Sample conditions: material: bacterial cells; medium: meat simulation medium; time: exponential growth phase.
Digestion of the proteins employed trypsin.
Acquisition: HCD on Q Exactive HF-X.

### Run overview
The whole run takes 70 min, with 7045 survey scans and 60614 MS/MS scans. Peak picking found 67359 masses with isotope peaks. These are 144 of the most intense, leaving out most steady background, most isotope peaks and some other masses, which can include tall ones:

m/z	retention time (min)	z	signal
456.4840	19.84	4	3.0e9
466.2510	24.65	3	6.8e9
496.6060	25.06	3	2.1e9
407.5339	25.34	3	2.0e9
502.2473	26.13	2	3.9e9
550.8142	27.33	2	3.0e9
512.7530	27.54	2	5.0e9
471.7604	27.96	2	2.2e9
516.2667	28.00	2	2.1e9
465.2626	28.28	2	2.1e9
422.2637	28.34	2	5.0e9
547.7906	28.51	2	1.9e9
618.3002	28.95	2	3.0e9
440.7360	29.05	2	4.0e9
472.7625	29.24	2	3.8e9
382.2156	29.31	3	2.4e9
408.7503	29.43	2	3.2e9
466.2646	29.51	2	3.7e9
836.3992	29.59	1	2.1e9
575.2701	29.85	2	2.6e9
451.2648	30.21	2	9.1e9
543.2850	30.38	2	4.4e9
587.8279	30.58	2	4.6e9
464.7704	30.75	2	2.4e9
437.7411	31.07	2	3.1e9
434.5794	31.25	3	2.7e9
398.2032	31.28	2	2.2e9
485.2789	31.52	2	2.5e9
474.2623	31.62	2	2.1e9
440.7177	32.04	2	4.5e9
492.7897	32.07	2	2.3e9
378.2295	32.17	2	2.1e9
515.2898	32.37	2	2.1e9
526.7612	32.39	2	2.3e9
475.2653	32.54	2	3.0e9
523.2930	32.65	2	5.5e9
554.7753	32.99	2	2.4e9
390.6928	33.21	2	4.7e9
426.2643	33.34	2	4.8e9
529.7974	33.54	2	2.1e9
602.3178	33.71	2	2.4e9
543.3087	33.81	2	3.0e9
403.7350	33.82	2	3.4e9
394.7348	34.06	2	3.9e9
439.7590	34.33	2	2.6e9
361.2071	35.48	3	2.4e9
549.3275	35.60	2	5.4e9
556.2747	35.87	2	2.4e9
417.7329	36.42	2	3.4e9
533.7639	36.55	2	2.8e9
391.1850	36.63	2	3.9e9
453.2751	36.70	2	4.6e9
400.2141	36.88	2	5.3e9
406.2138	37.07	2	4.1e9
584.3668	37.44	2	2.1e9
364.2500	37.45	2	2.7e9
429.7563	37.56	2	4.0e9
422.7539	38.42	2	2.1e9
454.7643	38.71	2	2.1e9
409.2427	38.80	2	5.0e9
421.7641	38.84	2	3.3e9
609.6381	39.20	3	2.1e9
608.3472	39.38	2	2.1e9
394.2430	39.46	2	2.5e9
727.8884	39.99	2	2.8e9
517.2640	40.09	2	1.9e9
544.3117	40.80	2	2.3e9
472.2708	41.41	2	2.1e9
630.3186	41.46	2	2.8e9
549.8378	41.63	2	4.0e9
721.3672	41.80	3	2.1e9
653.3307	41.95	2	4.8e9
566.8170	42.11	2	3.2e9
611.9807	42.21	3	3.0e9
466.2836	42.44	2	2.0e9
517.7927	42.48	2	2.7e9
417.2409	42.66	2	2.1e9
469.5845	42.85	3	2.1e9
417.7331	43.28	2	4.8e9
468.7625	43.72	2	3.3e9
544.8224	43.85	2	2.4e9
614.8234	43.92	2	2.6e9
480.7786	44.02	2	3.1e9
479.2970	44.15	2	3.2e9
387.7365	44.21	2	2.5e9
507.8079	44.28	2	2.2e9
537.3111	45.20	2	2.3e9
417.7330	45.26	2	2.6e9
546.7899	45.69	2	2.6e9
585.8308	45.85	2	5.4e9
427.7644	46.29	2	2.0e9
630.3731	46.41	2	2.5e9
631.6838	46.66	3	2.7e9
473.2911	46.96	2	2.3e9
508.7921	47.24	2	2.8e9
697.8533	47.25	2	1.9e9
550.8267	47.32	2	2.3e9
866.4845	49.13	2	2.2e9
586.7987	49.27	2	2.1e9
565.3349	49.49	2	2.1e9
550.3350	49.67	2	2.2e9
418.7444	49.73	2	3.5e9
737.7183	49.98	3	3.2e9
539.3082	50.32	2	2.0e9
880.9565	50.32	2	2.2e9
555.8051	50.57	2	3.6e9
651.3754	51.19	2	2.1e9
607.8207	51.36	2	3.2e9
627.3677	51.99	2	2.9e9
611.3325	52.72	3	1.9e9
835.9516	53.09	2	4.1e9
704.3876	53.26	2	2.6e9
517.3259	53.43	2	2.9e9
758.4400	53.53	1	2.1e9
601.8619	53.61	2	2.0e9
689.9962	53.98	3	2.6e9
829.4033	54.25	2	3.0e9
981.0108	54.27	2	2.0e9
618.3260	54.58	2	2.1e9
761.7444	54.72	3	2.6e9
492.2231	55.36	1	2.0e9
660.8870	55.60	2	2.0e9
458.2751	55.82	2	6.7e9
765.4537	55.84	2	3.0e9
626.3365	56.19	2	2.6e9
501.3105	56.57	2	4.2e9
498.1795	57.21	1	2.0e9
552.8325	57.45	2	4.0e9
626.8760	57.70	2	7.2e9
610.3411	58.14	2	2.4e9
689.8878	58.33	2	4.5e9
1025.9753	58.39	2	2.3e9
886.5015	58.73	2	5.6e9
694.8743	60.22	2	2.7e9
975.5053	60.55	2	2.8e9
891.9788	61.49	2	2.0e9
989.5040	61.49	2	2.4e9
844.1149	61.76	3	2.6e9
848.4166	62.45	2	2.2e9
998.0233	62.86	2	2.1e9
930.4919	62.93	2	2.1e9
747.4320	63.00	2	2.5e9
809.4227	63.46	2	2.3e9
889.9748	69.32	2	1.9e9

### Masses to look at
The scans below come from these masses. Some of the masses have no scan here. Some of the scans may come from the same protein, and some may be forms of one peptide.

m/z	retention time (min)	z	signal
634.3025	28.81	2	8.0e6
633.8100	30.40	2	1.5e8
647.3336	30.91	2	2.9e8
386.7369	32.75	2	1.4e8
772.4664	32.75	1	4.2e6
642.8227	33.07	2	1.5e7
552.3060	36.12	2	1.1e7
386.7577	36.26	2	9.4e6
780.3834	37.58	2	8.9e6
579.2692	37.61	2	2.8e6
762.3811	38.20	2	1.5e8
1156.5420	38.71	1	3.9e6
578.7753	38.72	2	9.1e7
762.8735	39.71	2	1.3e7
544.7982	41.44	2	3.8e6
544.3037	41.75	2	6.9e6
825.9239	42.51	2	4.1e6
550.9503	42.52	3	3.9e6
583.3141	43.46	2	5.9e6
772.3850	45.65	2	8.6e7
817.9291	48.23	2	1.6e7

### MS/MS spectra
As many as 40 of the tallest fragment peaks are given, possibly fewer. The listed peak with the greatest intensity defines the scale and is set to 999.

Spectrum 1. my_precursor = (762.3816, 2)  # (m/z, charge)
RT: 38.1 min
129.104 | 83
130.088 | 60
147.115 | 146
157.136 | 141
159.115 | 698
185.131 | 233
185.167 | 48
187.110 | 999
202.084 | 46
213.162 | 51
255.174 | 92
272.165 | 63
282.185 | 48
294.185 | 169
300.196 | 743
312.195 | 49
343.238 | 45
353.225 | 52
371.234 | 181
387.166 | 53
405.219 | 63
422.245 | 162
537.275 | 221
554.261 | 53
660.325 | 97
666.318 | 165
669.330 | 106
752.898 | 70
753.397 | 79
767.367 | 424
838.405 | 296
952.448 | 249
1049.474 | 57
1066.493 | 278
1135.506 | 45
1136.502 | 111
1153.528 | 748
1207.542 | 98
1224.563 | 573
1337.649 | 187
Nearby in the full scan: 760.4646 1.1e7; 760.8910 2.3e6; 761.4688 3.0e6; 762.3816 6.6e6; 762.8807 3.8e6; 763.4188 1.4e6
Assignment: SVLASNNATEDQFK
How sure: near certain
From: Foldase protein PrsA (prsA, A0A9Q3XSH7)
Peaks accounted for: 129.104 (y1-H2O), 130.088 (y1-NH3), 147.115 (y1), 157.136 (LA-CO internal), 159.115 (a2), 185.131 (LA internal), 185.167 (VL-CO internal), 187.110 (b2), 202.084 (SN internal), 213.162 (VL internal), 272.165 (LAS internal), 282.185 (b3-H2O), 294.185 (y2), 300.196 (b3), 343.238 (a4), 353.225 (b4-H2O), 371.234 (b4), 387.166 (ASNN internal), 405.219 (y3-NH3), 422.245 (y3), 537.275 (y4), 660.325 (y12-H2O^2+), 666.318 (y5), 669.330 (y12^2+), 767.367 (y6), 838.405 (y7), 952.448 (y8), 1049.474 (y9-NH3), 1066.493 (y9), 1135.506 (y10-H2O), 1136.502 (y10-NH3), 1153.528 (y10), 1207.542 (y11-NH3), 1224.563 (y11), 1337.649 (y12)

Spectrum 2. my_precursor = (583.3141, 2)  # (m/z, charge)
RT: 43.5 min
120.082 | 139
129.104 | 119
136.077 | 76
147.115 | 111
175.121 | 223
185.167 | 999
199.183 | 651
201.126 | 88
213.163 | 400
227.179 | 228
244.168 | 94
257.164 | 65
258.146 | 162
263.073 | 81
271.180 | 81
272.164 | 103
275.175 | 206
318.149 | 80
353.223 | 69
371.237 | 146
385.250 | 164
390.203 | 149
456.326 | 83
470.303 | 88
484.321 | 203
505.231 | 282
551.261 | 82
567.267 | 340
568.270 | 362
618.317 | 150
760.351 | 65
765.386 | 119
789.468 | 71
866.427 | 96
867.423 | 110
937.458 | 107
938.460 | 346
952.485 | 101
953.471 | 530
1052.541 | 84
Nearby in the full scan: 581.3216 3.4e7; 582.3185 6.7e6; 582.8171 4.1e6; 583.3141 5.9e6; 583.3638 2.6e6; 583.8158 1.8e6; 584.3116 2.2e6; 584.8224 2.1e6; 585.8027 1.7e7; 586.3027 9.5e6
Assignment: IVSTFLN(+0.98)DQK
How sure: near certain
From: Foldase protein PrsA (prsA, A0A9Q3XSH7)
Peaks accounted for: 120.082 (imm. F), 129.104 (y1-H2O), 147.115 (y1), 185.167 (a2), 213.163 (b2), 257.164 (y2-H2O), 258.146 (y2-NH3), 275.175 (y2), 390.203 (y3), 505.231 (y4), 618.317 (y5), 765.386 (y6), 953.471 (y8), 1052.541 (y9)

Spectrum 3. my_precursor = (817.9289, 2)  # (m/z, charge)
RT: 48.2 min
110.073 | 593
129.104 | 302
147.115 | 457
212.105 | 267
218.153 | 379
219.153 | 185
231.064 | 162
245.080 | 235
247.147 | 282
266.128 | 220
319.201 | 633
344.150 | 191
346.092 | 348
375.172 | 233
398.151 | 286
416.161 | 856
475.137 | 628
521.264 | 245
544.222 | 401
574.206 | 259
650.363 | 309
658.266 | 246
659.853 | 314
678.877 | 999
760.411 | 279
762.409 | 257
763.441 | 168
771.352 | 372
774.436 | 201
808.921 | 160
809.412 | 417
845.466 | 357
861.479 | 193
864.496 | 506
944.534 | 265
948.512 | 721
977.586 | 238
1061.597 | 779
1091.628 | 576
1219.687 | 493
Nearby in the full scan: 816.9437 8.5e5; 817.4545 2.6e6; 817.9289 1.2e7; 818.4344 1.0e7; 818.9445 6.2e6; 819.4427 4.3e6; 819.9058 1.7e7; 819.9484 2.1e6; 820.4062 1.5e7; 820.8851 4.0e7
Assignment: DYHQNITISMITAK
How sure: near certain
From: Foldase protein PrsA (prsA, A0A9Q3XSH7)
Peaks accounted for: 110.073 (imm. H), 129.104 (y1-H2O), 147.115 (y1), 218.153 (y2), 266.128 (HQ internal), 319.201 (y3), 398.151 (b3-H2O), 416.161 (b3), 544.222 (b4), 650.363 (y6), 658.266 (b5), 678.877 (y12^2+), 760.411 (y13^2+), 763.441 (y7), 771.352 (b6), 808.921 (precursor-H2O^2+), 809.412 (precursor-NH3^2+), 864.496 (y8), 977.586 (y9), 1091.628 (y10), 1219.687 (y11)
Likely also present: DDDEVLSVQITDGTK, 2+, precursor 817.90. Ions: 231.064 (b2), 346.092 (b3), 475.137 (b4), 521.264 (y5), 574.206 (b5), 762.409 (y7), 861.479 (y8), 948.512 (y9), 1061.597 (y10)

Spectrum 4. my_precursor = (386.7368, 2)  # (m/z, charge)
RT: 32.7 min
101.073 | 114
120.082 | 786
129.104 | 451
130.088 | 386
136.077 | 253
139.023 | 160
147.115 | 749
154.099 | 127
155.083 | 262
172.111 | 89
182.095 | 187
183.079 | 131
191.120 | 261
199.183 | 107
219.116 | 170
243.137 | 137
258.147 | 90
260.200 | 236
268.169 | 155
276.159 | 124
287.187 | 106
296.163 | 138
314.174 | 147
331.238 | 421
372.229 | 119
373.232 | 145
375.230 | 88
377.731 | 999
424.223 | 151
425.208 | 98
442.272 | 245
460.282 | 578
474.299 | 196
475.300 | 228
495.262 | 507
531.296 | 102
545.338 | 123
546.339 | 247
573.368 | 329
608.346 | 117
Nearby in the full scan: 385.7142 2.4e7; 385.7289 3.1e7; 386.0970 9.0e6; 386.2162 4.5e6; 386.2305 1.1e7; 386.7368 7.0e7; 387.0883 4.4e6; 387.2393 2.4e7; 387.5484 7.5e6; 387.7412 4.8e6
Assignment: QAIEALK
How sure: near certain
From: Foldase protein PrsA (prsA, A0A9Q3XSH7)
Peaks accounted for: 101.073 (a1), 129.104 (y1-H2O), 130.088 (y1-NH3), 147.115 (y1), 172.111 (a2), 182.095 (b2-H2O), 183.079 (b2-NH3), 243.137 (IE internal), 260.200 (y2), 287.187 (y5^2+), 296.163 (b3-NH3), 314.174 (AIE internal), 331.238 (y3), 377.731 (precursor-H2O^2+), 424.223 (b4-H2O), 425.208 (b4-NH3), 442.272 (y4-H2O), 460.282 (y4), 495.262 (b5-H2O), 573.368 (y5), 608.346 (b6-H2O)

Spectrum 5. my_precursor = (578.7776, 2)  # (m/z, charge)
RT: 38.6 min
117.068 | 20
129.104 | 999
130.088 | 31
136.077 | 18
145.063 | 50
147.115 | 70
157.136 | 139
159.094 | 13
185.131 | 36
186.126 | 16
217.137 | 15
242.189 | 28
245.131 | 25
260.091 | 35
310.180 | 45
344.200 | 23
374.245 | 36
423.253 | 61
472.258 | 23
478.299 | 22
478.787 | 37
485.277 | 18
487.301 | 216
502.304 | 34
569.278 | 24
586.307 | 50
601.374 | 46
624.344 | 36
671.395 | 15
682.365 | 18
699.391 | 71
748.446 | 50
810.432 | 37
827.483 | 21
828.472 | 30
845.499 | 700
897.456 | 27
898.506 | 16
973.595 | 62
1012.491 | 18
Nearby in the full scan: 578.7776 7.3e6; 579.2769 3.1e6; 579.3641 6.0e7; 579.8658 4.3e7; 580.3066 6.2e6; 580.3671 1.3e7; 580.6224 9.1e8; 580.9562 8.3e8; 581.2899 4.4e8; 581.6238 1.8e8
Assignment: SGDSWNTVYK
How sure: very likely
From: Foldase protein PrsA (prsA, A0A9Q3XSH7)
Peaks accounted for: 117.068 (a2), 129.104 (y1-H2O), 130.088 (y1-NH3), 136.077 (imm. Y), 145.063 (b2), 147.115 (y1), 159.094 (imm. W), 260.091 (b3), 310.180 (y2), 624.344 (y5), 810.432 (y6), 897.456 (y7), 1012.491 (y8)
Likely also present: AIKPFVQNIK, 2+, precursor 579.36. Ions: 185.131 (b2), 374.245 (y3), 502.304 (y4), 601.374 (y5), 748.446 (y6), 845.499 (y7), 973.595 (y8)

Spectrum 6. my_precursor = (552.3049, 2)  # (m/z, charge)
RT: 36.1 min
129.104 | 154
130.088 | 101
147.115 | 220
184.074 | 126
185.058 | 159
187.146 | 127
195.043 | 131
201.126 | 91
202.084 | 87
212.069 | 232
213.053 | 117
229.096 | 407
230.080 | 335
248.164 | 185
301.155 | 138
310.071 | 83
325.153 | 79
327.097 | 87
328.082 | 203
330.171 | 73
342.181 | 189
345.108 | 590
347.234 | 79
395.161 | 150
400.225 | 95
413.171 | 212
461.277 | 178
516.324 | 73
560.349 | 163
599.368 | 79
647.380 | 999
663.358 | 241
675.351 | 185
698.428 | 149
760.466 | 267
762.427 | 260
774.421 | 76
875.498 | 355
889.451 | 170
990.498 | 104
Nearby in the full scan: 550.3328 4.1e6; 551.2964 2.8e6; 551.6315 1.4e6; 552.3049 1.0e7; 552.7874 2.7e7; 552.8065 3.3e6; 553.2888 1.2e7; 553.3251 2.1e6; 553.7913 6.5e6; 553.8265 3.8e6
Assignment: NNLVM(+15.99)NAAIK
How sure: very likely
From: Foldase protein PrsA (prsA, A0A9Q3XSH7)
Peaks accounted for: 129.104 (y1-H2O), 130.088 (y1-NH3), 147.115 (y1), 212.069 (b2-NH3), 229.096 (b2), 325.153 (b3-NH3), 342.181 (b3), 516.324 (y5), 663.358 (y6), 698.428 (y7-CH4SO), 762.427 (y7)
Likely also present: DNDISVNVTK, 2+, precursor 552.79. Ions: 230.080 (b2), 248.164 (y2), 345.108 (b3), 347.234 (y3), 461.277 (y4), 560.349 (y5), 647.380 (y6), 760.466 (y7), 875.498 (y8)

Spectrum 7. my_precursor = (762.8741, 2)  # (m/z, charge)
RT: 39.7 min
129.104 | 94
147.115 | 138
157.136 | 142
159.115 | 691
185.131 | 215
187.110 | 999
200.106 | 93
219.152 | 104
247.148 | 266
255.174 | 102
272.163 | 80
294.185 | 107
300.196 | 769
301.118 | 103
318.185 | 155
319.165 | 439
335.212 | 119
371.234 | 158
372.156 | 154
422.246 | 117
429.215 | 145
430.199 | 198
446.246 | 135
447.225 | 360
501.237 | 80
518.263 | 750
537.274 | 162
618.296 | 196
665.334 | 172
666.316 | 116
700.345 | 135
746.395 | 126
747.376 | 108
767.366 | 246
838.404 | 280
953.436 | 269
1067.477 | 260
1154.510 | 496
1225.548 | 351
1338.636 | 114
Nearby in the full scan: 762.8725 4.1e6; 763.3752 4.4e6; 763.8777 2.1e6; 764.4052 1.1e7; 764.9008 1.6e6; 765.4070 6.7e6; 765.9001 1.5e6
Compared with scan 1, this peptide measures about 0.98 Da heavier. Shared peaks include scan 1's b4, y1, y2, y3, y4, y5, y6 and y7. Moved by the same mass: that scan's y8 to 953.436, y9 to 1067.477, y10 to 1154.510, y11 to 1225.548, y12 to 1338.636.
Assignment: SVLASNN(+0.98)ATEDQFK
How sure: near certain
From: Foldase protein PrsA (prsA, A0A9Q3XSH7)
Peaks accounted for: 129.104 (y1-H2O), 147.115 (y1), 157.136 (LA-CO internal), 159.115 (a2), 185.131 (LA internal), 187.110 (b2), 272.163 (LAS internal), 294.185 (y2), 300.196 (b3), 301.118 (NN(+0.98)A internal), 371.234 (b4), 422.246 (y3), 537.274 (y4), 666.316 (y5), 767.366 (y6), 838.404 (y7), 953.436 (y8), 1067.477 (y9), 1154.510 (y10), 1225.548 (y11), 1338.636 (y12)

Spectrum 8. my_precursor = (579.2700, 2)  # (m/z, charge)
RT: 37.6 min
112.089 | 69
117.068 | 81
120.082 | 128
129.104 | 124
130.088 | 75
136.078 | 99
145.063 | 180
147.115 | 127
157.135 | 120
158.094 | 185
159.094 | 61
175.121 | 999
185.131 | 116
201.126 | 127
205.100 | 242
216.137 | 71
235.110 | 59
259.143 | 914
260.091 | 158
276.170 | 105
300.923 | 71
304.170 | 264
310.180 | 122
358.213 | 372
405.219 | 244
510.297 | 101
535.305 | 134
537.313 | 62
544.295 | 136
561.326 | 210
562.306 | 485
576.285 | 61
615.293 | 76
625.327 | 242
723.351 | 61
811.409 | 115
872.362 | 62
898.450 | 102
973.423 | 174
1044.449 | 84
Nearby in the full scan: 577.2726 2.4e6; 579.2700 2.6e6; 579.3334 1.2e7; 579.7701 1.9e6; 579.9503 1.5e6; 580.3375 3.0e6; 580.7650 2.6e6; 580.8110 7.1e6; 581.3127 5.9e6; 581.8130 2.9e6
Relative to scan 5, the neutral mass is about 0.98 Da heavier. Recurring here: scan 5's b2, b3, y1 and y2. Moved by the same mass: scan 5's y5 to 625.327, y6 to 811.409, y7 to 898.450.
Assignment: SGDSWN(+0.98)TVYK
How sure: near certain
From: Foldase protein PrsA (prsA, A0A9Q3XSH7)
Peaks accounted for: 117.068 (a2), 129.104 (y1-H2O), 130.088 (y1-NH3), 136.078 (imm. Y), 145.063 (b2), 147.115 (y1), 159.094 (imm. W), 260.091 (b3), 310.180 (y2), 510.297 (y4), 625.327 (y5), 811.409 (y6), 898.450 (y7)

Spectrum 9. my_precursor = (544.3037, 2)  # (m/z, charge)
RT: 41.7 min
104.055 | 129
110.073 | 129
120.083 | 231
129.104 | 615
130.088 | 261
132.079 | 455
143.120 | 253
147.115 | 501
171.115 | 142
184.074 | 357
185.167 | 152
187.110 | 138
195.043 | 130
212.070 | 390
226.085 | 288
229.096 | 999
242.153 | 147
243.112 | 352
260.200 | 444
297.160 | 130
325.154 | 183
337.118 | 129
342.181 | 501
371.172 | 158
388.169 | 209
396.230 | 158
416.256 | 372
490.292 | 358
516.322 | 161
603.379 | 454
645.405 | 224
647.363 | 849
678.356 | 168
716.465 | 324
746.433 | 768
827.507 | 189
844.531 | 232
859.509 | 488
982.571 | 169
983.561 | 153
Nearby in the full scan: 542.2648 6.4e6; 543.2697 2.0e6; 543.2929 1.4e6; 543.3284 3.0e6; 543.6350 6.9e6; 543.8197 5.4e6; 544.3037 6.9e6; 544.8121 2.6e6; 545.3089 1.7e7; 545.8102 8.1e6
Compared with scan 6, this peptide measures about 16.00 Da lighter. Recurring here: scan 6's b2, b3, y1 and y5. Shifted by that mass: that scan's y6 to 647.363, y7 to 746.433.
Assignment: NNLVMNAAIK
How sure: very likely
From: Foldase protein PrsA (prsA, A0A9Q3XSH7)
Peaks accounted for: 104.055 (imm. M), 129.104 (y1-H2O), 130.088 (y1-NH3), 147.115 (y1), 212.070 (b2-NH3), 229.096 (b2), 260.200 (y2), 325.154 (b3-NH3), 342.181 (b3), 388.169 (MNAA internal), 516.322 (y5), 647.363 (y6), 746.433 (y7)

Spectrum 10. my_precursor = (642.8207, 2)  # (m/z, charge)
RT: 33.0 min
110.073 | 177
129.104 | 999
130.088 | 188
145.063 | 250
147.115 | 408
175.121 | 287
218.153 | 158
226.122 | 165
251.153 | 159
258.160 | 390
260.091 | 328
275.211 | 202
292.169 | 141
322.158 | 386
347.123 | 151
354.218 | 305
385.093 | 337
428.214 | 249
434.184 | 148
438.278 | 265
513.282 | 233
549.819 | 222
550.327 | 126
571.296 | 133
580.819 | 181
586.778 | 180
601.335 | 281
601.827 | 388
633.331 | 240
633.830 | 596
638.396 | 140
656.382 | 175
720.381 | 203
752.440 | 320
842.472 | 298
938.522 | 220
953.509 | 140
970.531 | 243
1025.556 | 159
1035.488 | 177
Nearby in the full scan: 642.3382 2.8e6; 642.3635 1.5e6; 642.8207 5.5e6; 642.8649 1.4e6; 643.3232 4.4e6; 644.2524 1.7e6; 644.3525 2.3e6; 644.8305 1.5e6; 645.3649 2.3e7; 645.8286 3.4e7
Against scan 5, the neutral mass is about 128.09 Da heavier. Recurring here: scan 5's b2, b3 and y1. Shifted by that mass: scan 5's y2 to 438.278 (y3 here), y5 to 752.440 (y6 here), y6 to 938.522 (y7 here), y7 to 1025.556 (y8 here).
Assignment: SGDSWNTVYKK
How sure: near certain
From: Foldase protein PrsA (prsA, A0A9Q3XSH7)
Peaks accounted for: 129.104 (y1-H2O), 130.088 (y1-NH3), 145.063 (b2), 147.115 (y1), 260.091 (b3), 275.211 (y2), 347.123 (b4), 438.278 (y3), 513.282 (y8^2+), 638.396 (y5), 752.440 (y6), 938.522 (y7), 1025.556 (y8)

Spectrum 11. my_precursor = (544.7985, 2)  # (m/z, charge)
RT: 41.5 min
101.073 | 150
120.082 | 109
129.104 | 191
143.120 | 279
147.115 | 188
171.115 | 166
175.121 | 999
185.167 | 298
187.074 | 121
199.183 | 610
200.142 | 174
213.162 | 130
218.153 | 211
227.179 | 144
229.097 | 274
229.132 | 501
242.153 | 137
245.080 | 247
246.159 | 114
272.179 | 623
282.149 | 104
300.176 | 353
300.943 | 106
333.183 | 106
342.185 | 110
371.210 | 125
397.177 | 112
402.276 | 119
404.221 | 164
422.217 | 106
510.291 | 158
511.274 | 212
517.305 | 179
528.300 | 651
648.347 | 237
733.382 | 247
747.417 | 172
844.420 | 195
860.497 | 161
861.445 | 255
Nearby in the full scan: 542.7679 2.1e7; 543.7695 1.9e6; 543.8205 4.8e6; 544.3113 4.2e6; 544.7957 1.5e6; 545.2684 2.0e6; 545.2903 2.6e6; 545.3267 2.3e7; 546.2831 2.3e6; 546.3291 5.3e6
Compared with scan 9, this peptide measures about 0.99 Da heavier. Shared peaks include that scan's b2, b3 and y1. Shifted by that mass: scan 9's y5 to 517.305, y6 to 648.347, y7 to 747.417.
Assignment: NNLVMN(+0.98)AAIK
How sure: very likely
From: Foldase protein PrsA (prsA, A0A9Q3XSH7)
Peaks accounted for: 129.104 (y1-H2O), 147.115 (y1), 229.097 (b2), 342.185 (b3), 402.276 (y4), 517.305 (y5), 648.347 (y6), 747.417 (y7), 860.497 (y8)

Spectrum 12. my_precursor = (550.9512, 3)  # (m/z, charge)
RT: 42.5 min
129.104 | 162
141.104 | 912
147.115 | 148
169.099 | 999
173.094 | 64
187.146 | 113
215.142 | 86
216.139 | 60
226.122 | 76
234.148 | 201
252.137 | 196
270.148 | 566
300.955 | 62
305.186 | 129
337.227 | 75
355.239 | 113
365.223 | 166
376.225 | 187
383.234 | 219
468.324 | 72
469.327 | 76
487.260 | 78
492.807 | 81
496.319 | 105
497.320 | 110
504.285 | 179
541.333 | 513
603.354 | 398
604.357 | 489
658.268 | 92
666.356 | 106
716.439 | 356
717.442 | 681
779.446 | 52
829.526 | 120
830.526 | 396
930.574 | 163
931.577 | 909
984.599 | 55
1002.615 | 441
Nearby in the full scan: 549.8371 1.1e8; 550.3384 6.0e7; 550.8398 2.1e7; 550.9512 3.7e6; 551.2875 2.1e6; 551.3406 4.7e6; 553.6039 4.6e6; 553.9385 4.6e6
Compared with scan 3, the neutral mass is about 15.99 Da heavier. Recurring here: that scan's b5 and y1. Shifted by that mass: scan 3's y6 to 666.356, y7 to 779.446.
Assignment: DYHQNITISM(+15.99)ITAK
How sure: very likely
From: Foldase protein PrsA (prsA, A0A9Q3XSH7)
Peaks accounted for: 147.115 (y1), 658.268 (b5), 666.356 (y6), 779.446 (y7)

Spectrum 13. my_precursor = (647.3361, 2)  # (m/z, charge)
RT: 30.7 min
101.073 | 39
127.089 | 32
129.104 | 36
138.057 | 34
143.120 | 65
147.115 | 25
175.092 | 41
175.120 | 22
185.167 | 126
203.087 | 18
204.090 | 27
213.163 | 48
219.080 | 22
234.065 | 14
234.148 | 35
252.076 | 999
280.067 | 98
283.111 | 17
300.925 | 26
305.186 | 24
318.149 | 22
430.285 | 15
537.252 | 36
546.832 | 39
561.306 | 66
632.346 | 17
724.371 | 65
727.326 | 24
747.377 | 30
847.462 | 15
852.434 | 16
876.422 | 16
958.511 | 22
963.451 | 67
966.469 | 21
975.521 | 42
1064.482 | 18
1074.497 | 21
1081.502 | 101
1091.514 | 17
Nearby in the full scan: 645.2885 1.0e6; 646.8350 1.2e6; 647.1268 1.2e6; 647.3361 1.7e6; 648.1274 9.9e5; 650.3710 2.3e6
Assignment: VLDNQYGGNVSK
How sure: near certain
From: Foldase protein PrsA (prsA, A0A9Q3XSH7)
Peaks accounted for: 101.073 (imm. Q), 129.104 (y1-H2O), 147.115 (y1), 185.167 (a2), 213.163 (b2), 234.148 (y2), 561.306 (y6), 724.371 (y7), 852.434 (y8), 966.469 (y9), 1064.482 (y10-NH3), 1081.502 (y10)

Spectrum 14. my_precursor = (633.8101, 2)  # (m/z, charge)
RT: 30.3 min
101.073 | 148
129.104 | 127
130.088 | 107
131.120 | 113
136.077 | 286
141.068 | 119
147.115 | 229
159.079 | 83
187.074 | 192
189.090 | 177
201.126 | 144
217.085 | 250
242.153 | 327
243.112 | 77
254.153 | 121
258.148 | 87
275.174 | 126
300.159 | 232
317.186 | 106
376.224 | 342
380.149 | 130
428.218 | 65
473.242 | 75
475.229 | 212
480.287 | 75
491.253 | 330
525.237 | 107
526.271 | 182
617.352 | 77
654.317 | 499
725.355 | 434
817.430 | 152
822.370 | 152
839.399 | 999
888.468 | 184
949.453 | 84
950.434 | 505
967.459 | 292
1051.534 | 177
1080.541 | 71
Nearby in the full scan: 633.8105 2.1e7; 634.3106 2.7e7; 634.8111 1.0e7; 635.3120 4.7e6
Assignment: ADIQNAYDTQK
How sure: near certain
From: Foldase protein PrsA (prsA, A0A9Q3XSH7)
Peaks accounted for: 101.073 (imm. Q), 129.104 (y1-H2O), 130.088 (y1-NH3), 136.077 (imm. Y), 147.115 (y1), 159.079 (a2), 187.074 (b2), 189.090 (DT-CO internal), 217.085 (DT internal), 242.153 (IQ internal), 243.112 (QN internal), 258.148 (y2-NH3), 275.174 (y2), 300.159 (b3), 376.224 (y3), 380.149 (YDT internal), 428.218 (b4), 473.242 (y4-H2O), 475.229 (y8-H2O^2+), 491.253 (y4), 525.237 (b5-NH3), 654.317 (y5), 725.355 (y6), 822.370 (y7-NH3), 839.399 (y7), 949.453 (y8-H2O), 950.434 (y8-NH3), 967.459 (y8), 1080.541 (y9)

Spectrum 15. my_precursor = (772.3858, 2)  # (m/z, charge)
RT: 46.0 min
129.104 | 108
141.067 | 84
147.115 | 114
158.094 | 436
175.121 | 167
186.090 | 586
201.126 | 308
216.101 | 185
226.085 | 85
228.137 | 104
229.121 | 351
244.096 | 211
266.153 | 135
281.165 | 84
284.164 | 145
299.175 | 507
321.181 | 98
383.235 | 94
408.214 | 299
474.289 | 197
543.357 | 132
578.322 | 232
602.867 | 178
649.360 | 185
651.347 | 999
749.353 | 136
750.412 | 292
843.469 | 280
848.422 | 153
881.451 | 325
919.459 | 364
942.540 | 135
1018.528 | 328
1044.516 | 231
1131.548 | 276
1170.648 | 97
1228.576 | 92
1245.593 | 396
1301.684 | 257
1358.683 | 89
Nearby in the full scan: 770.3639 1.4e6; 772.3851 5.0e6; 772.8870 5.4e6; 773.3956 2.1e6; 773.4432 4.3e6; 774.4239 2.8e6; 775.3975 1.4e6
Assignment: NALNSYMTAGISSSK
How sure: near certain
From: Foldase protein PrsA (prsA, A0A9Q3XSH7)
Peaks accounted for: 129.104 (y1-H2O), 147.115 (y1), 158.094 (a2), 186.090 (b2), 201.126 (IS internal), 228.137 (LN internal), 281.165 (b3-H2O), 299.175 (b3), 321.181 (y3), 408.214 (y4), 578.322 (y6), 649.360 (y7), 750.412 (y8), 881.451 (y9), 1044.516 (y10), 1131.548 (y11), 1228.576 (y12-NH3), 1245.593 (y12), 1358.683 (y13)

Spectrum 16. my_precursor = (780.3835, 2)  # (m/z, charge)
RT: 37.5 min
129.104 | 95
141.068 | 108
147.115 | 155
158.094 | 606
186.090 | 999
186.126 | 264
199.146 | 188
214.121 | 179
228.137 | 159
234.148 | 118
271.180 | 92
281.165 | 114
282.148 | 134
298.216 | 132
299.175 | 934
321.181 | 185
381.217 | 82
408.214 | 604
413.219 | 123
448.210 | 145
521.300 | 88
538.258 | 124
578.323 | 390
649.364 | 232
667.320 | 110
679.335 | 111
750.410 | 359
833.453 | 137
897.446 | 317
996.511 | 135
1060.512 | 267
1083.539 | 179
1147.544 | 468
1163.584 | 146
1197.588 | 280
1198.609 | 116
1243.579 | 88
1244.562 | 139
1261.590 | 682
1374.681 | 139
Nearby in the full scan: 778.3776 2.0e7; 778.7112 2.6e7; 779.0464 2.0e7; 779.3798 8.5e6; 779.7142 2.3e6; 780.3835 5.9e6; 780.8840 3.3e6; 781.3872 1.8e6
Against scan 15, the neutral mass is about 16.00 Da heavier. Recurring here: that scan's b2, b3, y1, y3, y4, y6, y7 and y8. Shifted by that mass: that scan's y9 to 897.446, y10 to 1060.512, y11 to 1147.544, y12 to 1261.590, y13 to 1374.681.
Assignment: NALNSYM(+15.99)TAGISSSK
How sure: near certain
From: Foldase protein PrsA (prsA, A0A9Q3XSH7)
Peaks accounted for: 129.104 (y1-H2O), 147.115 (y1), 158.094 (a2), 186.090 (b2), 228.137 (LN internal), 234.148 (y2), 271.180 (a3), 281.165 (b3-H2O), 282.148 (b3-NH3), 299.175 (b3), 321.181 (y3), 408.214 (y4), 413.219 (b4), 521.300 (y5), 578.323 (y6), 649.364 (y7), 750.410 (y8), 833.453 (y9-CH4SO), 897.446 (y9), 996.511 (y10-CH4SO), 1060.512 (y10), 1147.544 (y11), 1197.588 (y12-CH4SO), 1243.579 (y12-H2O), 1244.562 (y12-NH3), 1261.590 (y12), 1374.681 (y13)

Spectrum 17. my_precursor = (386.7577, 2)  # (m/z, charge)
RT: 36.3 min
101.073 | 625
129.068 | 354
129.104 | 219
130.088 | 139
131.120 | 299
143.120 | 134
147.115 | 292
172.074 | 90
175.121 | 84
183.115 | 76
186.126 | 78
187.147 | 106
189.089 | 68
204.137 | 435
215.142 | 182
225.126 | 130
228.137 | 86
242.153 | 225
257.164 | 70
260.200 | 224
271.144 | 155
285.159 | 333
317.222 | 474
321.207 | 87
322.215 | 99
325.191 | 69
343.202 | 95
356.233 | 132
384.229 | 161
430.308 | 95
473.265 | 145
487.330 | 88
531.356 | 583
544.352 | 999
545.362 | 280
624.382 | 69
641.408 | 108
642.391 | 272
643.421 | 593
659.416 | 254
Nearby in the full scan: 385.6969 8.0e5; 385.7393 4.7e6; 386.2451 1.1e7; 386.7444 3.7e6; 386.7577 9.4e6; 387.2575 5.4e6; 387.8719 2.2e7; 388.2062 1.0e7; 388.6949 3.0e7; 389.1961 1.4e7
Assignment: IQTIIGK
How sure: very likely
From: Foldase protein PrsA (prsA, A0A9Q3XSH7)
Peaks accounted for: 101.073 (imm. Q), 129.104 (y1-H2O), 130.088 (y1-NH3), 147.115 (y1), 186.126 (y2-H2O), 204.137 (y2), 225.126 (b2-NH3), 242.153 (b2), 317.222 (y3), 321.207 (y6-H2O^2+), 325.191 (b3-H2O), 343.202 (b3), 430.308 (y4), 531.356 (y5), 641.408 (y6-H2O), 642.391 (y6-NH3), 659.416 (y6)

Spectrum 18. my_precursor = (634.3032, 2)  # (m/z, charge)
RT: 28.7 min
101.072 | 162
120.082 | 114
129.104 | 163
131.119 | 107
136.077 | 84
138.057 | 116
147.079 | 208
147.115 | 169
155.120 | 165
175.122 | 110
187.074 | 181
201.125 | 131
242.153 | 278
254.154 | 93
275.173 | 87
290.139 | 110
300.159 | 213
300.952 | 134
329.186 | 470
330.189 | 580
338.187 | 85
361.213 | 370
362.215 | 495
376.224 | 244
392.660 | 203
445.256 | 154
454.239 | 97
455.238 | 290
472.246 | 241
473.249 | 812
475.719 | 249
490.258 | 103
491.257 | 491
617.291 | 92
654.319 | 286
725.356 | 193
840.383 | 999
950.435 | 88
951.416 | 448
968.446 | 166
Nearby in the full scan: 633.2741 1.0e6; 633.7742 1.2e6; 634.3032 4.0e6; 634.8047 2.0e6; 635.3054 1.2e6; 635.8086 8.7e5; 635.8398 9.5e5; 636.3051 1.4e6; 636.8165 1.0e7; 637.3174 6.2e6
Compared with scan 14, the neutral mass is about 0.99 Da heavier. Recurring here: that scan's b2, b3, y1, y2, y3, y4, y5 and y6. Shifted by that mass: scan 14's y7 to 840.383, y8 to 968.446.
Assignment: ADIQN(+0.98)AYDTQK
How sure: near certain
From: Foldase protein PrsA (prsA, A0A9Q3XSH7)
Peaks accounted for: 101.072 (imm. Q), 129.104 (y1-H2O), 136.077 (imm. Y), 147.115 (y1), 187.074 (b2), 275.173 (y2), 300.159 (b3), 376.224 (y3), 475.719 (y8-H2O^2+), 491.257 (y4), 654.319 (y5), 725.356 (y6), 840.383 (y7), 950.435 (y8-H2O), 951.416 (y8-NH3), 968.446 (y8)

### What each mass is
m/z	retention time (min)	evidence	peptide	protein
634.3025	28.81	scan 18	ADIQN(+0.98)AYDTQK	prsA
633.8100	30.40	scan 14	ADIQNAYDTQK	prsA
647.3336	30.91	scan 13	VLDNQYGGNVSK	prsA
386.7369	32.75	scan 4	QAIEALK	prsA
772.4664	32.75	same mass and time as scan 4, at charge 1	QAIEALK	prsA
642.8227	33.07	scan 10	SGDSWNTVYKK	prsA
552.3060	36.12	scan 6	NNLVM(+15.99)NAAIK	prsA
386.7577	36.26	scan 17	IQTIIGK	prsA
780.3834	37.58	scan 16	NALNSYM(+15.99)TAGISSSK	prsA
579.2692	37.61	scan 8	SGDSWN(+0.98)TVYK	prsA
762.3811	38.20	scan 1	SVLASNNATEDQFK	prsA
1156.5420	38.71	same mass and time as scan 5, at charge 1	SGDSWNTVYK	prsA
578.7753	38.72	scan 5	SGDSWNTVYK	prsA
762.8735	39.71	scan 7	SVLASNN(+0.98)ATEDQFK	prsA
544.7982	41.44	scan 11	NNLVMN(+0.98)AAIK	prsA
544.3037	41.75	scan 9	NNLVMNAAIK	prsA
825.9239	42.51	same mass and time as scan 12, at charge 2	DYHQNITISM(+15.99)ITAK	prsA
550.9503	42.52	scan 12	DYHQNITISM(+15.99)ITAK	prsA
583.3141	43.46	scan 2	IVSTFLN(+0.98)DQK	prsA
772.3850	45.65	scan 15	NALNSYMTAGISSSK	prsA
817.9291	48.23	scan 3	DYHQNITISMITAK	prsA

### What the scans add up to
- Scans 1, 2, 3, 4, 5, 6, 7, 8, 9, 10, 11, 12, 13, 14, 15, 16, 17 and 18: 11 peptides of Foldase protein PrsA (prsA, A0A9Q3XSH7). These scans cover residues 63-85, 94-107, 112-121, 137-150, 157-174, 252-261, 266-272 and 288-302 of its 302 residues.